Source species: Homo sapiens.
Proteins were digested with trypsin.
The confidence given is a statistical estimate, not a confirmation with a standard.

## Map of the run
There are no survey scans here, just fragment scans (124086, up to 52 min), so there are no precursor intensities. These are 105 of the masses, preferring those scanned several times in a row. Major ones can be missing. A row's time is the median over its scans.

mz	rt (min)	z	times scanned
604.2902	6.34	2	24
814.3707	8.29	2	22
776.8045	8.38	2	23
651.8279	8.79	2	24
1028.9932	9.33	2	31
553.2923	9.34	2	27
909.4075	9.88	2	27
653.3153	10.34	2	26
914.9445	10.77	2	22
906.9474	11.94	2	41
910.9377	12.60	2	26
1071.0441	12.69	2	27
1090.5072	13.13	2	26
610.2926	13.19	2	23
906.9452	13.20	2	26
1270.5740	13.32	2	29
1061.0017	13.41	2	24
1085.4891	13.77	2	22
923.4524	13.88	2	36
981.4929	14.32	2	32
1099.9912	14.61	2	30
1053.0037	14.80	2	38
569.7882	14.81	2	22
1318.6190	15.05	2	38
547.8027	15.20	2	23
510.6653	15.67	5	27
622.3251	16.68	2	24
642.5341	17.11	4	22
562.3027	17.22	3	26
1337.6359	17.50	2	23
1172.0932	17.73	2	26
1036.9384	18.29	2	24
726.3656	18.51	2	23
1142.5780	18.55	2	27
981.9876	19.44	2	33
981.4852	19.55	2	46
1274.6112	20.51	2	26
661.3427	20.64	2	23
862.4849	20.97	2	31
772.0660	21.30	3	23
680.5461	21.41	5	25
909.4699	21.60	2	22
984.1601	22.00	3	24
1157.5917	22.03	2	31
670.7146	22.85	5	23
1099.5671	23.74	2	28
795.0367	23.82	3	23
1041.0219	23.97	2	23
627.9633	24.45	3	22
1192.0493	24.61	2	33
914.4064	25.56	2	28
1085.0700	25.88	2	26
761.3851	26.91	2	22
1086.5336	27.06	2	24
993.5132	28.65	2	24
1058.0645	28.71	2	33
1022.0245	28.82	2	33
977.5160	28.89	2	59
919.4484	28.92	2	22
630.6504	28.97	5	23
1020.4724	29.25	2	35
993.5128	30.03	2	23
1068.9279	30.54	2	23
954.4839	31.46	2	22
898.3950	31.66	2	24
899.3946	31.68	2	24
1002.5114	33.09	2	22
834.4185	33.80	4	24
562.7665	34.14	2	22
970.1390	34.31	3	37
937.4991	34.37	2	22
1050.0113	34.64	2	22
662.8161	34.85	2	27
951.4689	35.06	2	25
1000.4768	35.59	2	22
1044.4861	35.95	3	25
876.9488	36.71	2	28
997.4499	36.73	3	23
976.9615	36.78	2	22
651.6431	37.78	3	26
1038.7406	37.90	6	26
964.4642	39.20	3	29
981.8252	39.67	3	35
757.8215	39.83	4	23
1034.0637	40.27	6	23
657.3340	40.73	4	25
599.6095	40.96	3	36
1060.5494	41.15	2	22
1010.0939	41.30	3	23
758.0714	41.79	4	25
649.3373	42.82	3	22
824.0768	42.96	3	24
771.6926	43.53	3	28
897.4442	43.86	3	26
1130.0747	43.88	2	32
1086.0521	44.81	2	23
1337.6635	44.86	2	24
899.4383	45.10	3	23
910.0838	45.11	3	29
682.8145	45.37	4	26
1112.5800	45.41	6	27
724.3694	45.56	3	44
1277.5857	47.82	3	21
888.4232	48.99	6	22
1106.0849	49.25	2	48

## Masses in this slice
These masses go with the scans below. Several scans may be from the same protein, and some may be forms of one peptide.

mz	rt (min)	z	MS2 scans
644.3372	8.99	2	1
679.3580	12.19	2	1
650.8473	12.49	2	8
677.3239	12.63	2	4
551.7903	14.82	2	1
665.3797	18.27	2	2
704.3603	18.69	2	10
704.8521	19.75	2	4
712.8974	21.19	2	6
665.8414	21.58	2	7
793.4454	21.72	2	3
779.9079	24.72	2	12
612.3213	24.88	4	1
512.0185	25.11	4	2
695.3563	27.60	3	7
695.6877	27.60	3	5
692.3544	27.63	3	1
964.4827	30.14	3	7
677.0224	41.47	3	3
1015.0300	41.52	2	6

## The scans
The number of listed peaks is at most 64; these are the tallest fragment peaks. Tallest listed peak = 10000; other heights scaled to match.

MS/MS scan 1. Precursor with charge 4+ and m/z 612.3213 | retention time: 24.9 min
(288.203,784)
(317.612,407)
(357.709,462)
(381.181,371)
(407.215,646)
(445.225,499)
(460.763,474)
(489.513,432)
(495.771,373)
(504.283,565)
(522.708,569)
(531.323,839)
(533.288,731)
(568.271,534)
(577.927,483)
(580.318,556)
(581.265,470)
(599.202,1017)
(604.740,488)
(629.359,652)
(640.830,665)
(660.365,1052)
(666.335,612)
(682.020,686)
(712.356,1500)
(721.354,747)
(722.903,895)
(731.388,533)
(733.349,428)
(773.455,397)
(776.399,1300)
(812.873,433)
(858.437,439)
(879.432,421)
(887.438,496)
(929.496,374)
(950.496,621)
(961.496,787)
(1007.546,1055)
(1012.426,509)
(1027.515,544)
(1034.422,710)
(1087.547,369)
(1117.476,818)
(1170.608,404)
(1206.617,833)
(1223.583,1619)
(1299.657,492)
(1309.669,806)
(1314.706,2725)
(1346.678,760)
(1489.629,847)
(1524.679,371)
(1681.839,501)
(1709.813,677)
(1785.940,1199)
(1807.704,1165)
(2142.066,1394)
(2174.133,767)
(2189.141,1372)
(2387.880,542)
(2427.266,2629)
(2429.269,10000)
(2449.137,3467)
Fragment assignments: 288.203 (y2) | 357.709 (b7-H2O^2) | 460.763 (y7^2) | 495.771 (y8-NH3^2) | 504.283 (y8^2) | 531.323 (y4) | 629.359 (y10^2) | 660.365 (y5) | 682.020 (b19^3) | 773.455 (y6) | 887.438 (b9-NH3) | 1007.546 (y8) | 1314.706 (y11) | 1785.940 (y16) | 2142.066 (b20-NH3)
Ranked matches:
- QKLGPHAGDVEGHLSFLEKDLR (confidence 90%)

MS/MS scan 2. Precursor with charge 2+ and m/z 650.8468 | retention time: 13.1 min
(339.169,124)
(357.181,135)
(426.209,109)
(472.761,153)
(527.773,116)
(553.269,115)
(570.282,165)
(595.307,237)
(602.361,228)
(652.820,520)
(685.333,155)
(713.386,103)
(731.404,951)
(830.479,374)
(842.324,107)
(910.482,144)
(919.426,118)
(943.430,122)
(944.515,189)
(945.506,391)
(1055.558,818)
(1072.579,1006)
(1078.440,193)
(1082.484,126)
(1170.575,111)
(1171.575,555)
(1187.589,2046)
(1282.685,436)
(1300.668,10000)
Fragment assignments: 339.169 (b3-H2O) | 357.181 (b3) | 472.761 (y8^2) | 553.269 (b5-NH3) | 570.282 (b5) | 602.361 (y5) | 713.386 (y6-H2O) | 731.404 (y6) | 830.479 (y7) | 944.515 (y8) | 1055.558 (y9-NH3) | 1072.579 (y9) | 1170.575 (y10-NH3) | 1187.589 (y10)
Ranked matches:
- IDQNVEELKGR (confidence 99%)

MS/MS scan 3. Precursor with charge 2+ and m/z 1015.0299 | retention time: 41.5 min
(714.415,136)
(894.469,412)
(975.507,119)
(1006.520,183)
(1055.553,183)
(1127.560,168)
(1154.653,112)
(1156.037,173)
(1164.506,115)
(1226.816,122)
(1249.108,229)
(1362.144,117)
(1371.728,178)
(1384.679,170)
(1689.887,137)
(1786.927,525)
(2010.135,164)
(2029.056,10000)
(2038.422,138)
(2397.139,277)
Fragment assignments: 1006.520 (parent-NH3^2) | 1055.553 (y8) | 1154.653 (y9) | 1689.887 (y14) | 1786.927 (y15) | 2029.056 (parent)
Ranked matches:
- NKPGVYTDVAYYLAWIR (confidence 90%)

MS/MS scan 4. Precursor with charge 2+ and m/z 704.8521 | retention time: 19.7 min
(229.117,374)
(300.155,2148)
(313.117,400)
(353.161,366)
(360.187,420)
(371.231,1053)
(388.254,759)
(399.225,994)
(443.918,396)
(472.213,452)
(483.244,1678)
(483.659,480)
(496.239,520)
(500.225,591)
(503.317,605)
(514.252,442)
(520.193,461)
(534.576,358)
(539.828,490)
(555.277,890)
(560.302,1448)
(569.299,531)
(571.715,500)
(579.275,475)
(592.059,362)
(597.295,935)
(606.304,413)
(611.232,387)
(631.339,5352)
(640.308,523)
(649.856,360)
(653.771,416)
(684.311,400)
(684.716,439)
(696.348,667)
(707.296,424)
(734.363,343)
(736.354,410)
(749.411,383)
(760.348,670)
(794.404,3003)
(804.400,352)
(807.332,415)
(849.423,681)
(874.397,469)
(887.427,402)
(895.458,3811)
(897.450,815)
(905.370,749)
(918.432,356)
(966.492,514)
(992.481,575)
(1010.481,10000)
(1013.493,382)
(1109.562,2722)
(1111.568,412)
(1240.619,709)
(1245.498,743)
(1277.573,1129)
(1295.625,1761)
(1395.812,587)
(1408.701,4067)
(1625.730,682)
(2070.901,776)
Fragment assignments: 229.117 (int. EV) | 300.155 (b3) | 371.231 (y3-NH3) | 388.254 (y3) | 399.225 (b4) | 496.239 (b5-H2O) | 514.252 (b5) | 555.277 (y10^2) | 560.302 (y5) | 597.295 (b6-H2O) | 631.339 (y6) | 696.348 (parent-NH3^2) | 760.348 (b7-H2O) | 794.404 (y7) | 895.458 (y8) | 992.481 (y9-H2O) | 1010.481 (y9) | 1109.562 (y10) | 1295.625 (y12) | 1408.701 (parent)
Ranked matches:
- LGEVN[+0.9840]TYAGDLQK (confidence 99%)

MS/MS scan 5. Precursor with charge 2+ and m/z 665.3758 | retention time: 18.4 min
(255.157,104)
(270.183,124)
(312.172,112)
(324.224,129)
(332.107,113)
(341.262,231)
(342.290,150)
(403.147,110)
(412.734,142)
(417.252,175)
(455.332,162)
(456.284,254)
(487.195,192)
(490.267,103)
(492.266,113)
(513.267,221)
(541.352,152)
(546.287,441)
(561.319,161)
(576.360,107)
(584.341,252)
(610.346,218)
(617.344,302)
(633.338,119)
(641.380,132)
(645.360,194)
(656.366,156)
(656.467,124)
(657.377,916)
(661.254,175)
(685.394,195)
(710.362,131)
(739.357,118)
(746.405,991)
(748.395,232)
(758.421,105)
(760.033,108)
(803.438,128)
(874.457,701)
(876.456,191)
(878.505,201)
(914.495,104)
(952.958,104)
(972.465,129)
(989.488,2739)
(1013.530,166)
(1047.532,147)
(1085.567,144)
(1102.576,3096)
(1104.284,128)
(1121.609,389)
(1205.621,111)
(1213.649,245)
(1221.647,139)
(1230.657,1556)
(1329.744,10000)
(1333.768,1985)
Fragment assignments: 324.224 (b3-NH3) | 417.252 (y3) | 456.284 (b4) | 513.267 (b9-NH3^2) | 546.287 (y4) | 584.341 (b5) | 645.360 (y5) | 656.366 (parent-H2O^2) | 685.394 (b6) | 746.405 (y6) | 874.457 (y7) | 972.465 (y8-NH3) | 989.488 (y8) | 1085.567 (y9-NH3) | 1102.576 (y9) | 1213.649 (y10-NH3) | 1230.657 (y10) | 1329.744 (parent)
Ranked matches:
- VKIDQTVEELR (confidence 99%)

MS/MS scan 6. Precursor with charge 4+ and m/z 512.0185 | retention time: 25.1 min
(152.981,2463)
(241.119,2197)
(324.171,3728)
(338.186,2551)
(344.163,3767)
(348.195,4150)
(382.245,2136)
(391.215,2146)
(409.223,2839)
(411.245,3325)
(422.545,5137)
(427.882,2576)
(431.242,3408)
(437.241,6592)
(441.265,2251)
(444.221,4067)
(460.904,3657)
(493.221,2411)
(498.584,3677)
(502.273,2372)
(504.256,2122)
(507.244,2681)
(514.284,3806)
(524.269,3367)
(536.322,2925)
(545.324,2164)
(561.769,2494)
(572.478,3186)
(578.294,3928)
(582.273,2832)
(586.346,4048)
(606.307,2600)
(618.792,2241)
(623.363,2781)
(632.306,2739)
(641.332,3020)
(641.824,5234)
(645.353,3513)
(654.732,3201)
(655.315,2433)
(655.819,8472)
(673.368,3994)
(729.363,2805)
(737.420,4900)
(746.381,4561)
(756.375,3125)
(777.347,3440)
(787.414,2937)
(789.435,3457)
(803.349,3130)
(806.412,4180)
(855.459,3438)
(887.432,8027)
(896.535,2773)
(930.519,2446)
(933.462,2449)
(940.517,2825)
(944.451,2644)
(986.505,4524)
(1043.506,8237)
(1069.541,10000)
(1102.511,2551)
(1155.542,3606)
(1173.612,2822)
Fragment assignments: 437.241 (y7^2) | 444.221 (b9^2) | 606.307 (y5-NH3) | 645.353 (y18^3) | 655.315 (b13^2) | 746.381 (b15-H2O^2) | 855.459 (y7-H2O) | 887.432 (b9) | 930.519 (y8) | 986.505 (b10) | 1155.542 (b12-NH3)
Ranked matches:
- [-17.0265]-QKLGPHAGDVEGHLSFLEK (confidence 90%)

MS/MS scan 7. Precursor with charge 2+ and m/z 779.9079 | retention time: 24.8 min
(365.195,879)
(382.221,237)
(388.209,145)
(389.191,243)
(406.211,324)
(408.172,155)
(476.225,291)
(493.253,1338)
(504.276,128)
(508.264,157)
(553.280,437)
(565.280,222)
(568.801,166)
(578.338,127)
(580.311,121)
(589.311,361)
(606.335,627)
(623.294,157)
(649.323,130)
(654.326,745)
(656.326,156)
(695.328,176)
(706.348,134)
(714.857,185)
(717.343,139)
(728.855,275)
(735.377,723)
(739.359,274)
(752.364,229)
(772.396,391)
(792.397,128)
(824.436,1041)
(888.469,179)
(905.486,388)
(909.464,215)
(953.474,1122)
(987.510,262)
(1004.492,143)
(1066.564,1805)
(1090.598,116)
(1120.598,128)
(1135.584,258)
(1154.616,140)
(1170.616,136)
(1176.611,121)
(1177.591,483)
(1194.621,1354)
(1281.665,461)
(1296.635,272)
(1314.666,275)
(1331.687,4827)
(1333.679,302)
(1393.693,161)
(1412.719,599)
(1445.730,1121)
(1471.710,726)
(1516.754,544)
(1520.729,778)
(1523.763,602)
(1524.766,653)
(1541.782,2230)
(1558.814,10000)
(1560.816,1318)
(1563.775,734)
Fragment assignments: 365.195 (b3) | 389.191 (y3-NH3) | 406.211 (y3) | 476.225 (b4-NH3) | 493.253 (b4) | 553.280 (y4) | 568.801 (b10-NH3^2) | 578.338 (a5) | 589.311 (b5-NH3) | 606.335 (b5) | 654.326 (y5) | 714.857 (y12-NH3^2) | 735.377 (b6) | 792.397 (b7) | 824.436 (y7) | 888.469 (b8-NH3) | 905.486 (b8) | 953.474 (y8) | 1066.564 (y9) | 1135.584 (b10-H2O) | 1176.611 (y10-H2O) | 1177.591 (y10-NH3) | 1194.621 (y10) | 1281.665 (b11) | 1314.666 (y11-NH3) | 1331.687 (y11) | 1412.719 (b12) | 1445.730 (y12) | 1558.814 (parent)
Ranked matches:
- LNHQLEGLTFQMK (confidence 99%)

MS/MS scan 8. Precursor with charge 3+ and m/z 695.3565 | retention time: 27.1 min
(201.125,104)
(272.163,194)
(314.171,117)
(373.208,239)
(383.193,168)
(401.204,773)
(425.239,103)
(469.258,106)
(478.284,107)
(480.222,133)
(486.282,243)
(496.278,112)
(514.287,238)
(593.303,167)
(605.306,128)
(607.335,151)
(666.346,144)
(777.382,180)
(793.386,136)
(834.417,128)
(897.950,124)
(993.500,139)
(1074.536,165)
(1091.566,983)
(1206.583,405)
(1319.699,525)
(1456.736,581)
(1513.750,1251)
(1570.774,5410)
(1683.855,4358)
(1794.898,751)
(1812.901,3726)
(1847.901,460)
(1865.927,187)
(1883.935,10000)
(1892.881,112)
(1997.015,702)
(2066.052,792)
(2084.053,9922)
Fragment assignments: 201.125 (b2) | 272.163 (b3) | 314.171 (int. LAE) | 373.208 (a4) | 383.193 (b8^2) | 401.204 (b4) | 478.284 (y3) | 496.278 (b5-H2O) | 514.287 (b5) | 607.335 (y4) | 666.346 (y17^3) | 777.382 (y13-NH3^2) | 897.950 (y15-H2O^2) | 993.500 (b10) | 1074.536 (y8-NH3) | 1091.566 (y8) | 1206.583 (y9) | 1456.736 (y11) | 1513.750 (y12) | 1570.774 (y13) | 1683.855 (y14) | 1794.898 (y15-H2O) | 1812.901 (y15) | 1865.927 (y16-H2O) | 1883.935 (y16) | 1997.015 (y17) | 2084.053 (parent)
Ranked matches:
- SLAELGGHLDQQVEEFRR (confidence 99%)

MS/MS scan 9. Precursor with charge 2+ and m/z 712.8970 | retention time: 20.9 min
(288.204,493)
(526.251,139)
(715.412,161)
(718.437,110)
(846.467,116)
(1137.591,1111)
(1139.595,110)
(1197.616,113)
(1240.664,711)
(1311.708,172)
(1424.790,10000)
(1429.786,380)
Fragment assignments: 288.204 (y2) | 715.412 (y6) | 1137.591 (b11) | 1240.664 (y11) | 1311.708 (y12) | 1424.790 (parent)
Ranked matches:
- LAPLAEDVRGN[+0.9840]LR (confidence 40%)

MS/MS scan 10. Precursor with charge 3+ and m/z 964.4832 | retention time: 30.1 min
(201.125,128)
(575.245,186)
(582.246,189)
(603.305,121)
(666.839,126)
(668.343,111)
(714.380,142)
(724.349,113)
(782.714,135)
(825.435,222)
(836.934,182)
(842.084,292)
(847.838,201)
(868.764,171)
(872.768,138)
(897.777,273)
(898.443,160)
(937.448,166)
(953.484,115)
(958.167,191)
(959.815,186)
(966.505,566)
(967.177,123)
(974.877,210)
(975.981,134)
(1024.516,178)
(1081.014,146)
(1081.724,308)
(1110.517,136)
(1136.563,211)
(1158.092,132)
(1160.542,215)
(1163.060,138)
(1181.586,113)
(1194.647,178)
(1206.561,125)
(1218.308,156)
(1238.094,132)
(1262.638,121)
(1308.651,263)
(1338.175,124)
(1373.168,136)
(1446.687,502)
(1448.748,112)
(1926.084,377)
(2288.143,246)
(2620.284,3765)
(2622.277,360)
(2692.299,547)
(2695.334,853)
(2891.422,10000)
Fragment assignments: 201.125 (b2) | 575.245 (int. PYAQD) | 603.305 (b6) | 666.839 (y11^2) | 897.777 (y23^3) | 953.484 (y8) | 1081.014 (y18^2) | 1136.563 (y19-NH3^2) | 1373.168 (b24^2) | 1446.687 (y12) | 2620.284 (y22) | 2891.422 (parent)
Ranked matches:
- SLAPYAQDTQEKLNHQ[+0.9840]LEGLTFQMK (confidence 40%)
- SLAPYAQDTQEKLN[+0.9840]HQLEGLTFQMK (confidence 15%)
- SLAPYAQDTQEKLNHQLEGLTFQ[+0.9840]MK (confidence 15%)
Positional isomers that this scan does not fully resolve.

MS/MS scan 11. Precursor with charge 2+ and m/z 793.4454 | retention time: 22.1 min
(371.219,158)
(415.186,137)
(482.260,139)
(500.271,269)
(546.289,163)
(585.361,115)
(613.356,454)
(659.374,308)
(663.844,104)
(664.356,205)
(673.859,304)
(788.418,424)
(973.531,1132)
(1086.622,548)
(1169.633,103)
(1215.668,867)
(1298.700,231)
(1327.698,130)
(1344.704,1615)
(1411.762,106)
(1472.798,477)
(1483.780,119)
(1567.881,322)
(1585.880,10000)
Fragment assignments: 482.260 (b4-H2O) | 500.271 (b4) | 546.289 (y4) | 585.361 (a5) | 613.356 (b5) | 659.374 (y5) | 663.844 (y11-H2O^2) | 788.418 (y6) | 973.531 (y8) | 1086.622 (y9) | 1169.633 (b10) | 1215.668 (y10) | 1298.700 (b11) | 1344.704 (y11) | 1411.762 (b12) | 1472.798 (y12) | 1585.880 (parent)
Ranked matches:
- LKEEIGKELEELR (confidence 99%)

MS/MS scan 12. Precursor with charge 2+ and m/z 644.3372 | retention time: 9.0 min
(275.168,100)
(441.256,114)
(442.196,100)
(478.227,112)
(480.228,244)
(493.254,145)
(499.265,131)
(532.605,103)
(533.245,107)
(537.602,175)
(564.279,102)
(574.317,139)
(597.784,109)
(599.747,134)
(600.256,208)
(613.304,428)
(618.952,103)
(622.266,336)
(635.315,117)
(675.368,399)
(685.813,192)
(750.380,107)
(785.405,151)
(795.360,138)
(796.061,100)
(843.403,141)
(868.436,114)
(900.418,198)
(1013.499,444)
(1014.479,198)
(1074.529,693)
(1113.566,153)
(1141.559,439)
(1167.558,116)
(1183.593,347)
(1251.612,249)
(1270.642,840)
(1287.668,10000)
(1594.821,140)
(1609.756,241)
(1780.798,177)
Fragment assignments: 275.168 (y2) | 441.256 (b4) | 442.196 (b9-NH3^2) | 493.254 (y9-H2O^2) | 574.317 (y5) | 613.304 (b6) | 675.368 (y6) | 843.403 (b8) | 900.418 (b9) | 1013.499 (b10) | 1113.566 (a11) | 1141.559 (b11) | 1287.668 (parent)
Ranked matches:
- GNLRGN[+0.9840]TEGLQK (confidence 75%)
- GN[+0.9840]LRGNTEGLQK (confidence 5%)
Positional isomers that this scan does not fully resolve.

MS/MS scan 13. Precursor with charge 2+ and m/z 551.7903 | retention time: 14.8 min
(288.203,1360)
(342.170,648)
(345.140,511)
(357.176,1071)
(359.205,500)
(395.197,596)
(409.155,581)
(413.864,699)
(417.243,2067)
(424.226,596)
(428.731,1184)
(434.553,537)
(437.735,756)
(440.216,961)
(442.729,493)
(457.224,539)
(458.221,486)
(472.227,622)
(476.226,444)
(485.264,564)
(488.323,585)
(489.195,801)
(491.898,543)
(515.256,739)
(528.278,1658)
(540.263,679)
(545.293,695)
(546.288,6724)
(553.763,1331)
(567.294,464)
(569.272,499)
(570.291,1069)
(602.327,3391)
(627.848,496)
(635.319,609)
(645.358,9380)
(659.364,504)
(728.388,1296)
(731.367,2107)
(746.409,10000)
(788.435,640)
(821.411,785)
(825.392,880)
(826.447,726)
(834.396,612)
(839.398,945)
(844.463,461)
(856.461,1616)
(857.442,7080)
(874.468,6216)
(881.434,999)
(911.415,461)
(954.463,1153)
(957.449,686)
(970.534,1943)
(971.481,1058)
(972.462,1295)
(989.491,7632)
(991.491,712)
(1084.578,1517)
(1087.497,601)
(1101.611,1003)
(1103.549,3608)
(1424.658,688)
Compared with scan 5, this peptide measures about 227.17 Da lighter. The peaks in common include scan 5's y3, y4, y5, y6, y7 and y8. Shifted by that mass: scan 5's b5 to 357.176 (b3 here), b6 to 458.221 (b4 here).
Fragment assignments: 288.203 (y2) | 345.140 (int. DQT) | 357.176 (b3) | 417.243 (y3) | 428.731 (y7-H2O^2) | 437.735 (y7^2) | 440.216 (b4-H2O) | 458.221 (b4) | 528.278 (y4-H2O) | 540.263 (b5-NH3) | 546.288 (y4) | 645.358 (y5) | 728.388 (y6-H2O) | 746.409 (y6) | 856.461 (y7-H2O) | 857.442 (y7-NH3) | 874.468 (y7) | 971.481 (y8-H2O) | 972.462 (y8-NH3) | 989.491 (y8)
Ranked matches:
- IDQTVEELR (confidence 99%)

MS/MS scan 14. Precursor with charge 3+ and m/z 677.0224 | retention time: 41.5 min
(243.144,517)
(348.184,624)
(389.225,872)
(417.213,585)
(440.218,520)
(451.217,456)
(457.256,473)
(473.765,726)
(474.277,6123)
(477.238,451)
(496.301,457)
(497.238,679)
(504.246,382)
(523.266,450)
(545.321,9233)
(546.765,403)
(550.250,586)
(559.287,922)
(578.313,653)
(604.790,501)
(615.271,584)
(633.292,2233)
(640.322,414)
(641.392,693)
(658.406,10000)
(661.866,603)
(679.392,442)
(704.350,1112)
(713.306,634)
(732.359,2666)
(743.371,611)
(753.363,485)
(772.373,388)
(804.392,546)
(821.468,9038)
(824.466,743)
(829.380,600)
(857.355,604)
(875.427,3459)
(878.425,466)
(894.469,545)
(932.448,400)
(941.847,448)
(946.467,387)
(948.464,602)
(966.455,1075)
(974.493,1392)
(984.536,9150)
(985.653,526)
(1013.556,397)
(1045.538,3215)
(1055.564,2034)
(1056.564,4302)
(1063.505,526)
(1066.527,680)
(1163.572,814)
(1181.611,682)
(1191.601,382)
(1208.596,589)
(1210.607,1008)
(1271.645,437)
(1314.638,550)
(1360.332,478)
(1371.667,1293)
Fragment assignments: 243.144 (b2) | 417.213 (int. PGVY) | 440.218 (int. YYL) | 457.256 (y3-NH3) | 474.277 (y3) | 497.238 (int. VAYY) | 523.266 (b10^2) | 545.321 (y4) | 604.790 (b11^2) | 633.292 (int. PGVYTD) | 658.406 (y5) | 743.371 (b7-NH3) | 821.468 (y6) | 875.427 (b8) | 974.493 (b9) | 984.536 (y7) | 1045.538 (b10) | 1055.564 (y8) | 1208.596 (b11) | 1371.667 (b12)
Ranked matches:
- NKPGVYTDVAYYLAWIR (confidence 99%)

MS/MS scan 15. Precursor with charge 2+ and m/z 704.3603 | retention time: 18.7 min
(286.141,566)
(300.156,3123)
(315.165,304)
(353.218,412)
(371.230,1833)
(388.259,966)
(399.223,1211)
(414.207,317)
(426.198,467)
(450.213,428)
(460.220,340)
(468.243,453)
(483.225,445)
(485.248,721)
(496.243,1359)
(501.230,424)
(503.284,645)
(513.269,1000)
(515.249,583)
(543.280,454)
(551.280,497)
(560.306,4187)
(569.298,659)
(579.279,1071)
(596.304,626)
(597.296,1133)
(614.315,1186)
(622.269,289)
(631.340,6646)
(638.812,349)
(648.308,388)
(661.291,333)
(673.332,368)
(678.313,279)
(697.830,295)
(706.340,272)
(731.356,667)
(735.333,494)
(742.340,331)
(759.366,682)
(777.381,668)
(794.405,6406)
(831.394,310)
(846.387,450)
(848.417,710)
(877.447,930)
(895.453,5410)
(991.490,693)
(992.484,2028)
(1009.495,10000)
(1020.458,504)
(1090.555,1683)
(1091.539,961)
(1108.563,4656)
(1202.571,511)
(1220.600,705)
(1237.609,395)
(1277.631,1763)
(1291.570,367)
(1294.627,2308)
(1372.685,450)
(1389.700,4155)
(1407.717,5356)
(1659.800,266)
Compared with scan 4, the neutral mass is about 0.98 Da lighter. Shared peaks include scan 4's b3, b4, y3, y5, y6, y7 and y8. Moved by the same mass: scan 4's b5 to 513.269, y9 to 1009.495, y10 to 1108.563, y12 to 1294.627.
Fragment assignments: 286.141 (int. GEV) | 300.156 (b3) | 315.165 (int. VNT) | 371.230 (y3-NH3) | 388.259 (y3) | 399.223 (b4) | 496.243 (b5-NH3) | 503.284 (y4) | 513.269 (b5) | 543.280 (y5-NH3) | 560.306 (y5) | 596.304 (b6-H2O) | 614.315 (b6) | 631.340 (y6) | 638.812 (y12-H2O^2) | 759.366 (b7-H2O) | 777.381 (b7) | 794.405 (y7) | 831.394 (b8-NH3) | 848.417 (b8) | 877.447 (y8-H2O) | 895.453 (y8) | 991.490 (y9-H2O) | 1009.495 (y9) | 1020.458 (b10) | 1090.555 (y10-H2O) | 1091.539 (y10-NH3) | 1108.563 (y10) | 1237.609 (y11) | 1294.627 (y12) | 1407.717 (parent)
Ranked matches:
- LGEVNTYAGDLQK (confidence 99%)

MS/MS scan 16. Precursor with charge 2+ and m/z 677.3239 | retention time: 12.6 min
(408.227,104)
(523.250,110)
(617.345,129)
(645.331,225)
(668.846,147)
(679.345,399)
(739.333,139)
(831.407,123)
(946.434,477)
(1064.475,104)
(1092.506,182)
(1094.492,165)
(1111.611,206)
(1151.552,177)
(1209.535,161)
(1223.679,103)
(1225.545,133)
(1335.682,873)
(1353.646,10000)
Fragment assignments: 408.227 (y3) | 523.250 (y4) | 617.345 (a5) | 645.331 (b5) | 831.407 (b7) | 946.434 (b8) | 1353.646 (parent)
Ranked matches:
- RVEPYGEN[+0.9840]FNK (confidence 60%)
- RVEPYGENFN[+0.9840]K (confidence 5%)
Positional isomers that this scan does not fully resolve.

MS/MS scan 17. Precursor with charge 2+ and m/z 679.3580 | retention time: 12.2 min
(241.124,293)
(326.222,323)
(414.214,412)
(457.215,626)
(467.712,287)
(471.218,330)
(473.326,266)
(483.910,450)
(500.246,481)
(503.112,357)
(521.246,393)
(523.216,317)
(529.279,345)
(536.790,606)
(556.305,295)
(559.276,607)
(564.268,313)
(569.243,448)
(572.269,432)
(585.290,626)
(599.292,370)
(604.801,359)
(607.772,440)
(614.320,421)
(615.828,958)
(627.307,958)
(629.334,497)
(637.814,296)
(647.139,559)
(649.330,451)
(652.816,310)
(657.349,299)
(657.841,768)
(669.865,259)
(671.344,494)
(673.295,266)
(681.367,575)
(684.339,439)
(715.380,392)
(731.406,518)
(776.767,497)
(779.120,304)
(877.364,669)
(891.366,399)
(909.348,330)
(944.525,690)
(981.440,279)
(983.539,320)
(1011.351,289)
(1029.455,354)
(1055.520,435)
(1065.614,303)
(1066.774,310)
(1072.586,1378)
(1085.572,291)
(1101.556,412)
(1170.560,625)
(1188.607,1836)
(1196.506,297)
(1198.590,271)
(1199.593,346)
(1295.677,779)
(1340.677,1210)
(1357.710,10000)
Fragment assignments: 473.326 (y4) | 536.790 (y9^2) | 585.290 (y10-H2O^2) | 627.307 (b5) | 731.406 (y6) | 944.525 (y8) | 981.440 (b8-NH3) | 1072.586 (y9) | 1170.560 (y10-NH3) | 1357.710 (parent)
Ranked matches:
- [+57.0215]-IDQNVEELKGR (confidence 30%)
- ID[+57.0215]QNVEELKGR (confidence 10%)
Positional isomers that this scan does not fully resolve.

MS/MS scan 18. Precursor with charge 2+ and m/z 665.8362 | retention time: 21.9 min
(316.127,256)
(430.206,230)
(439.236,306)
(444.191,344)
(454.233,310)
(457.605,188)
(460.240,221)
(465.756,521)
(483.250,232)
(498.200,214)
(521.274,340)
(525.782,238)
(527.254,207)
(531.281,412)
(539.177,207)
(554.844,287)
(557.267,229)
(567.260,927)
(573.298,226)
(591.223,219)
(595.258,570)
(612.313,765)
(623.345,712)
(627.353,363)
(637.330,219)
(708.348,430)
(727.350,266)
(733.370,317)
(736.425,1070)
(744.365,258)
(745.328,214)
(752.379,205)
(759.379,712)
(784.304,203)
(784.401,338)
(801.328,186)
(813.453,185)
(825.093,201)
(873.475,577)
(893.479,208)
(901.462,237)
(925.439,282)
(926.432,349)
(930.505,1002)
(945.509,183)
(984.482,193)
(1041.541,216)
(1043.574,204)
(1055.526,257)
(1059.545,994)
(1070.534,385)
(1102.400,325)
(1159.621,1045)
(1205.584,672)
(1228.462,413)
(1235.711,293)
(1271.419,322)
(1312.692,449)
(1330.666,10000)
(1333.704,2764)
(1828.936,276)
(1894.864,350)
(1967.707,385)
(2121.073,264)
Fragment assignments: 465.756 (y8^2) | 521.274 (y9-H2O^2) | 595.258 (b6) | 623.345 (y5) | 637.330 (y11^2) | 736.425 (y6) | 873.475 (y7) | 930.505 (y8) | 1041.541 (y9-H2O) | 1055.526 (b10) | 1059.545 (y9) | 1330.666 (parent)
Ranked matches:
- GDVEGHLSFLEK (confidence 99%)

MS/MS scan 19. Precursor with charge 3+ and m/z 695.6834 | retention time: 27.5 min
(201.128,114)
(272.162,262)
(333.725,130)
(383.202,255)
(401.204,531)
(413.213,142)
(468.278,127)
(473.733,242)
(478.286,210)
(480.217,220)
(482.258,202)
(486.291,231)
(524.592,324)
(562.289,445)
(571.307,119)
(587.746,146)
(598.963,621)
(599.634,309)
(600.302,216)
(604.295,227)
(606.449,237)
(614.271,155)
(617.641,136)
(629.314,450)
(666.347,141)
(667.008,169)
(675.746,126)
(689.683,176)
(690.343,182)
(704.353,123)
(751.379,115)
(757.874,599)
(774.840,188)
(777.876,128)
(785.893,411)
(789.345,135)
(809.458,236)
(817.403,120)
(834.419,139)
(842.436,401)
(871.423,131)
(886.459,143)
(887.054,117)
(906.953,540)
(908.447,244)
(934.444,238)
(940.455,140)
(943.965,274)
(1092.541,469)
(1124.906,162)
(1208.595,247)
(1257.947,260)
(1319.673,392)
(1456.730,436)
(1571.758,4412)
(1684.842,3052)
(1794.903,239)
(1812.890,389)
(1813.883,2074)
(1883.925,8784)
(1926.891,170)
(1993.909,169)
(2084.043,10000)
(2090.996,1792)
Relative to scan 8, the neutral mass is about 0.98 Da heavier. Shared peaks include scan 8's b3, b4, b8^2 and y3. Shifted by that mass: that scan's y8 to 1092.541, y13 to 1571.758, y14 to 1684.842, y15 to 1813.883.
Fragment assignments: 272.162 (b3) | 383.202 (b8^2) | 401.204 (b4) | 473.733 (y7-NH3^2) | 478.286 (y3) | 482.258 (y7^2) | 571.307 (b6) | 604.295 (y9^2) | 689.683 (parent-H2O^3) | 757.874 (y12^2) | 777.876 (y13-NH3^2) | 834.419 (y14-NH3^2) | 934.444 (y16-NH3^2) | 1092.541 (y8) | 1571.758 (y13) | 1684.842 (y14) | 1813.883 (y15)
Ranked matches:
- SLAELGGHLDQ[+0.9840]QVEEFRR (confidence 60%)
- SLAELGGHLDQQVEEFRR with an M+1 precursor (confidence 25%)
- SLAELGGHLDQQ[+0.9840]VEEFRR (confidence 10%)

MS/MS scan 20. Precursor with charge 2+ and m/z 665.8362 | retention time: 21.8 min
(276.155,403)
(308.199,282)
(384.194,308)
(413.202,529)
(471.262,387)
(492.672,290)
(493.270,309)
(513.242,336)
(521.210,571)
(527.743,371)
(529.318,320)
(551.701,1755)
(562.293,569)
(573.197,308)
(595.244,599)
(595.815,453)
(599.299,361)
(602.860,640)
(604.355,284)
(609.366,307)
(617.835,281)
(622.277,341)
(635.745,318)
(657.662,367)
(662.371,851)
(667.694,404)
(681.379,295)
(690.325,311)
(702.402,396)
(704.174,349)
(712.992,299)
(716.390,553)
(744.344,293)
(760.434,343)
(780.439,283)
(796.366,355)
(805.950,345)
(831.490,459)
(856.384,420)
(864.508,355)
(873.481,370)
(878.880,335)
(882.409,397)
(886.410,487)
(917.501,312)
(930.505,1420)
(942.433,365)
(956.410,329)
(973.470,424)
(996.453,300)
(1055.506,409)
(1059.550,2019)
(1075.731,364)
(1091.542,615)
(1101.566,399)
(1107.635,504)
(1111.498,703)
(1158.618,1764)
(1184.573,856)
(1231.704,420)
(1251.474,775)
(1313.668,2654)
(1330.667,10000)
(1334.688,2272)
Same precursor as scan 18 and at about the same time. Shared peaks include that scan's b6, b10, y7, y8 and y9.
Fragment assignments: 276.155 (y2) | 595.244 (b6) | 690.325 (b7-H2O) | 873.481 (y7) | 930.505 (y8) | 942.433 (b9) | 1055.506 (b10) | 1059.550 (y9) | 1158.618 (y10) | 1184.573 (b11) | 1330.667 (parent)
Ranked matches:
- GDVEGHLSFLEK (confidence 99%)

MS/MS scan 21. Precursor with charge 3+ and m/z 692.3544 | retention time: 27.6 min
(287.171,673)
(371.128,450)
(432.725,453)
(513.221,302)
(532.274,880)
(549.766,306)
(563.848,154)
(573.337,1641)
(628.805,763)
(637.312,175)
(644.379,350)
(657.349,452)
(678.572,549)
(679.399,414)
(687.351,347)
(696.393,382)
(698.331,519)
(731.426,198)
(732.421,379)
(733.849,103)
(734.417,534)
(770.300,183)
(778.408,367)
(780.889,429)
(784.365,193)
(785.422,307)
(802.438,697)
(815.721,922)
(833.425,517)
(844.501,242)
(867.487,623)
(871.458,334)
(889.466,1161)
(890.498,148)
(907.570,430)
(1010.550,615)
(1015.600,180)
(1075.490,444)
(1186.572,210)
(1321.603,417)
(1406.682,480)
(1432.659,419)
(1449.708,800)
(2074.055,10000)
Fragment assignments: 287.171 (y5^2) | 371.128 (b3-H2O) | 573.337 (y5) | 628.805 (b11-NH3^2) | 637.312 (b11^2) | 644.379 (y6) | 657.349 (y13-NH3^2) | 778.408 (y15-H2O^2) | 785.422 (y8-NH3) | 802.438 (y8) | 871.458 (y9-H2O) | 889.466 (y9) | 1186.572 (b10)
Ranked matches:
- DSWLDKQAEISASAPTSLR (confidence 60%)

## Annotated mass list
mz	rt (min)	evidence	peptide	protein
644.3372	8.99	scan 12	GNLRGN[+0.9840]TEGLQK (uncertain)	APOA4, if the peptide is right
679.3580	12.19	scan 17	[+57.0215]-IDQNVEELKGR (only a guess)	APOA4, if the peptide is right
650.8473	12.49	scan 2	IDQNVEELKGR	APOA4
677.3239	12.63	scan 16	RVEPYGEN[+0.9840]FNK (uncertain)	APOA4, if the peptide is right
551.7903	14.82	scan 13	IDQTVEELR	APOA4
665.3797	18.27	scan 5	VKIDQTVEELR	APOA4
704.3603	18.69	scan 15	LGEVNTYAGDLQK	APOA4
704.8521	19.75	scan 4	LGEVN[+0.9840]TYAGDLQK	APOA4
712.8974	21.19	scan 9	LAPLAEDVRGN[+0.9840]LR (only a guess)	APOA4, if the peptide is right
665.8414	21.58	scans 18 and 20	GDVEGHLSFLEK	APOA4
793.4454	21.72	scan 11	LKEEIGKELEELR	APOA4
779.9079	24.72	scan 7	LNHQLEGLTFQMK	APOA4
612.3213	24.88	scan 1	QKLGPHAGDVEGHLSFLEKDLR	APOA4
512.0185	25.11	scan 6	[-17.0265]-QKLGPHAGDVEGHLSFLEK	APOA4
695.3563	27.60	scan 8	SLAELGGHLDQQVEEFRR	APOA4
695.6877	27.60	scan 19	SLAELGGHLDQ[+0.9840]QVEEFRR (modification uncertain)	APOA4
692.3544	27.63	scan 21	DSWLDKQAEISASAPTSLR (uncertain)	SHBG, if the peptide is right
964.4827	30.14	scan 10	SLAPYAQDTQEKLNHQ[+0.9840]LEGLTFQMK (only a guess)	APOA4, if the peptide is right
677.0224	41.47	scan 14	NKPGVYTDVAYYLAWIR	F12
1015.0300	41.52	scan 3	NKPGVYTDVAYYLAWIR	F12

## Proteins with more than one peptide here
- Scans 1, 2, 4, 5, 6, 7, 8, 11, 13, 15, 18, 19 and 20: 10 peptides of Apolipoprotein A-IV (APOA4, P06727). These scans cover residues 66-78, 98-110, 190-200, 210-220, 234-246, 288-305 and 327-348 of its 396 residues. Scans 9, 10, 12, 16 and 17 may belong here too.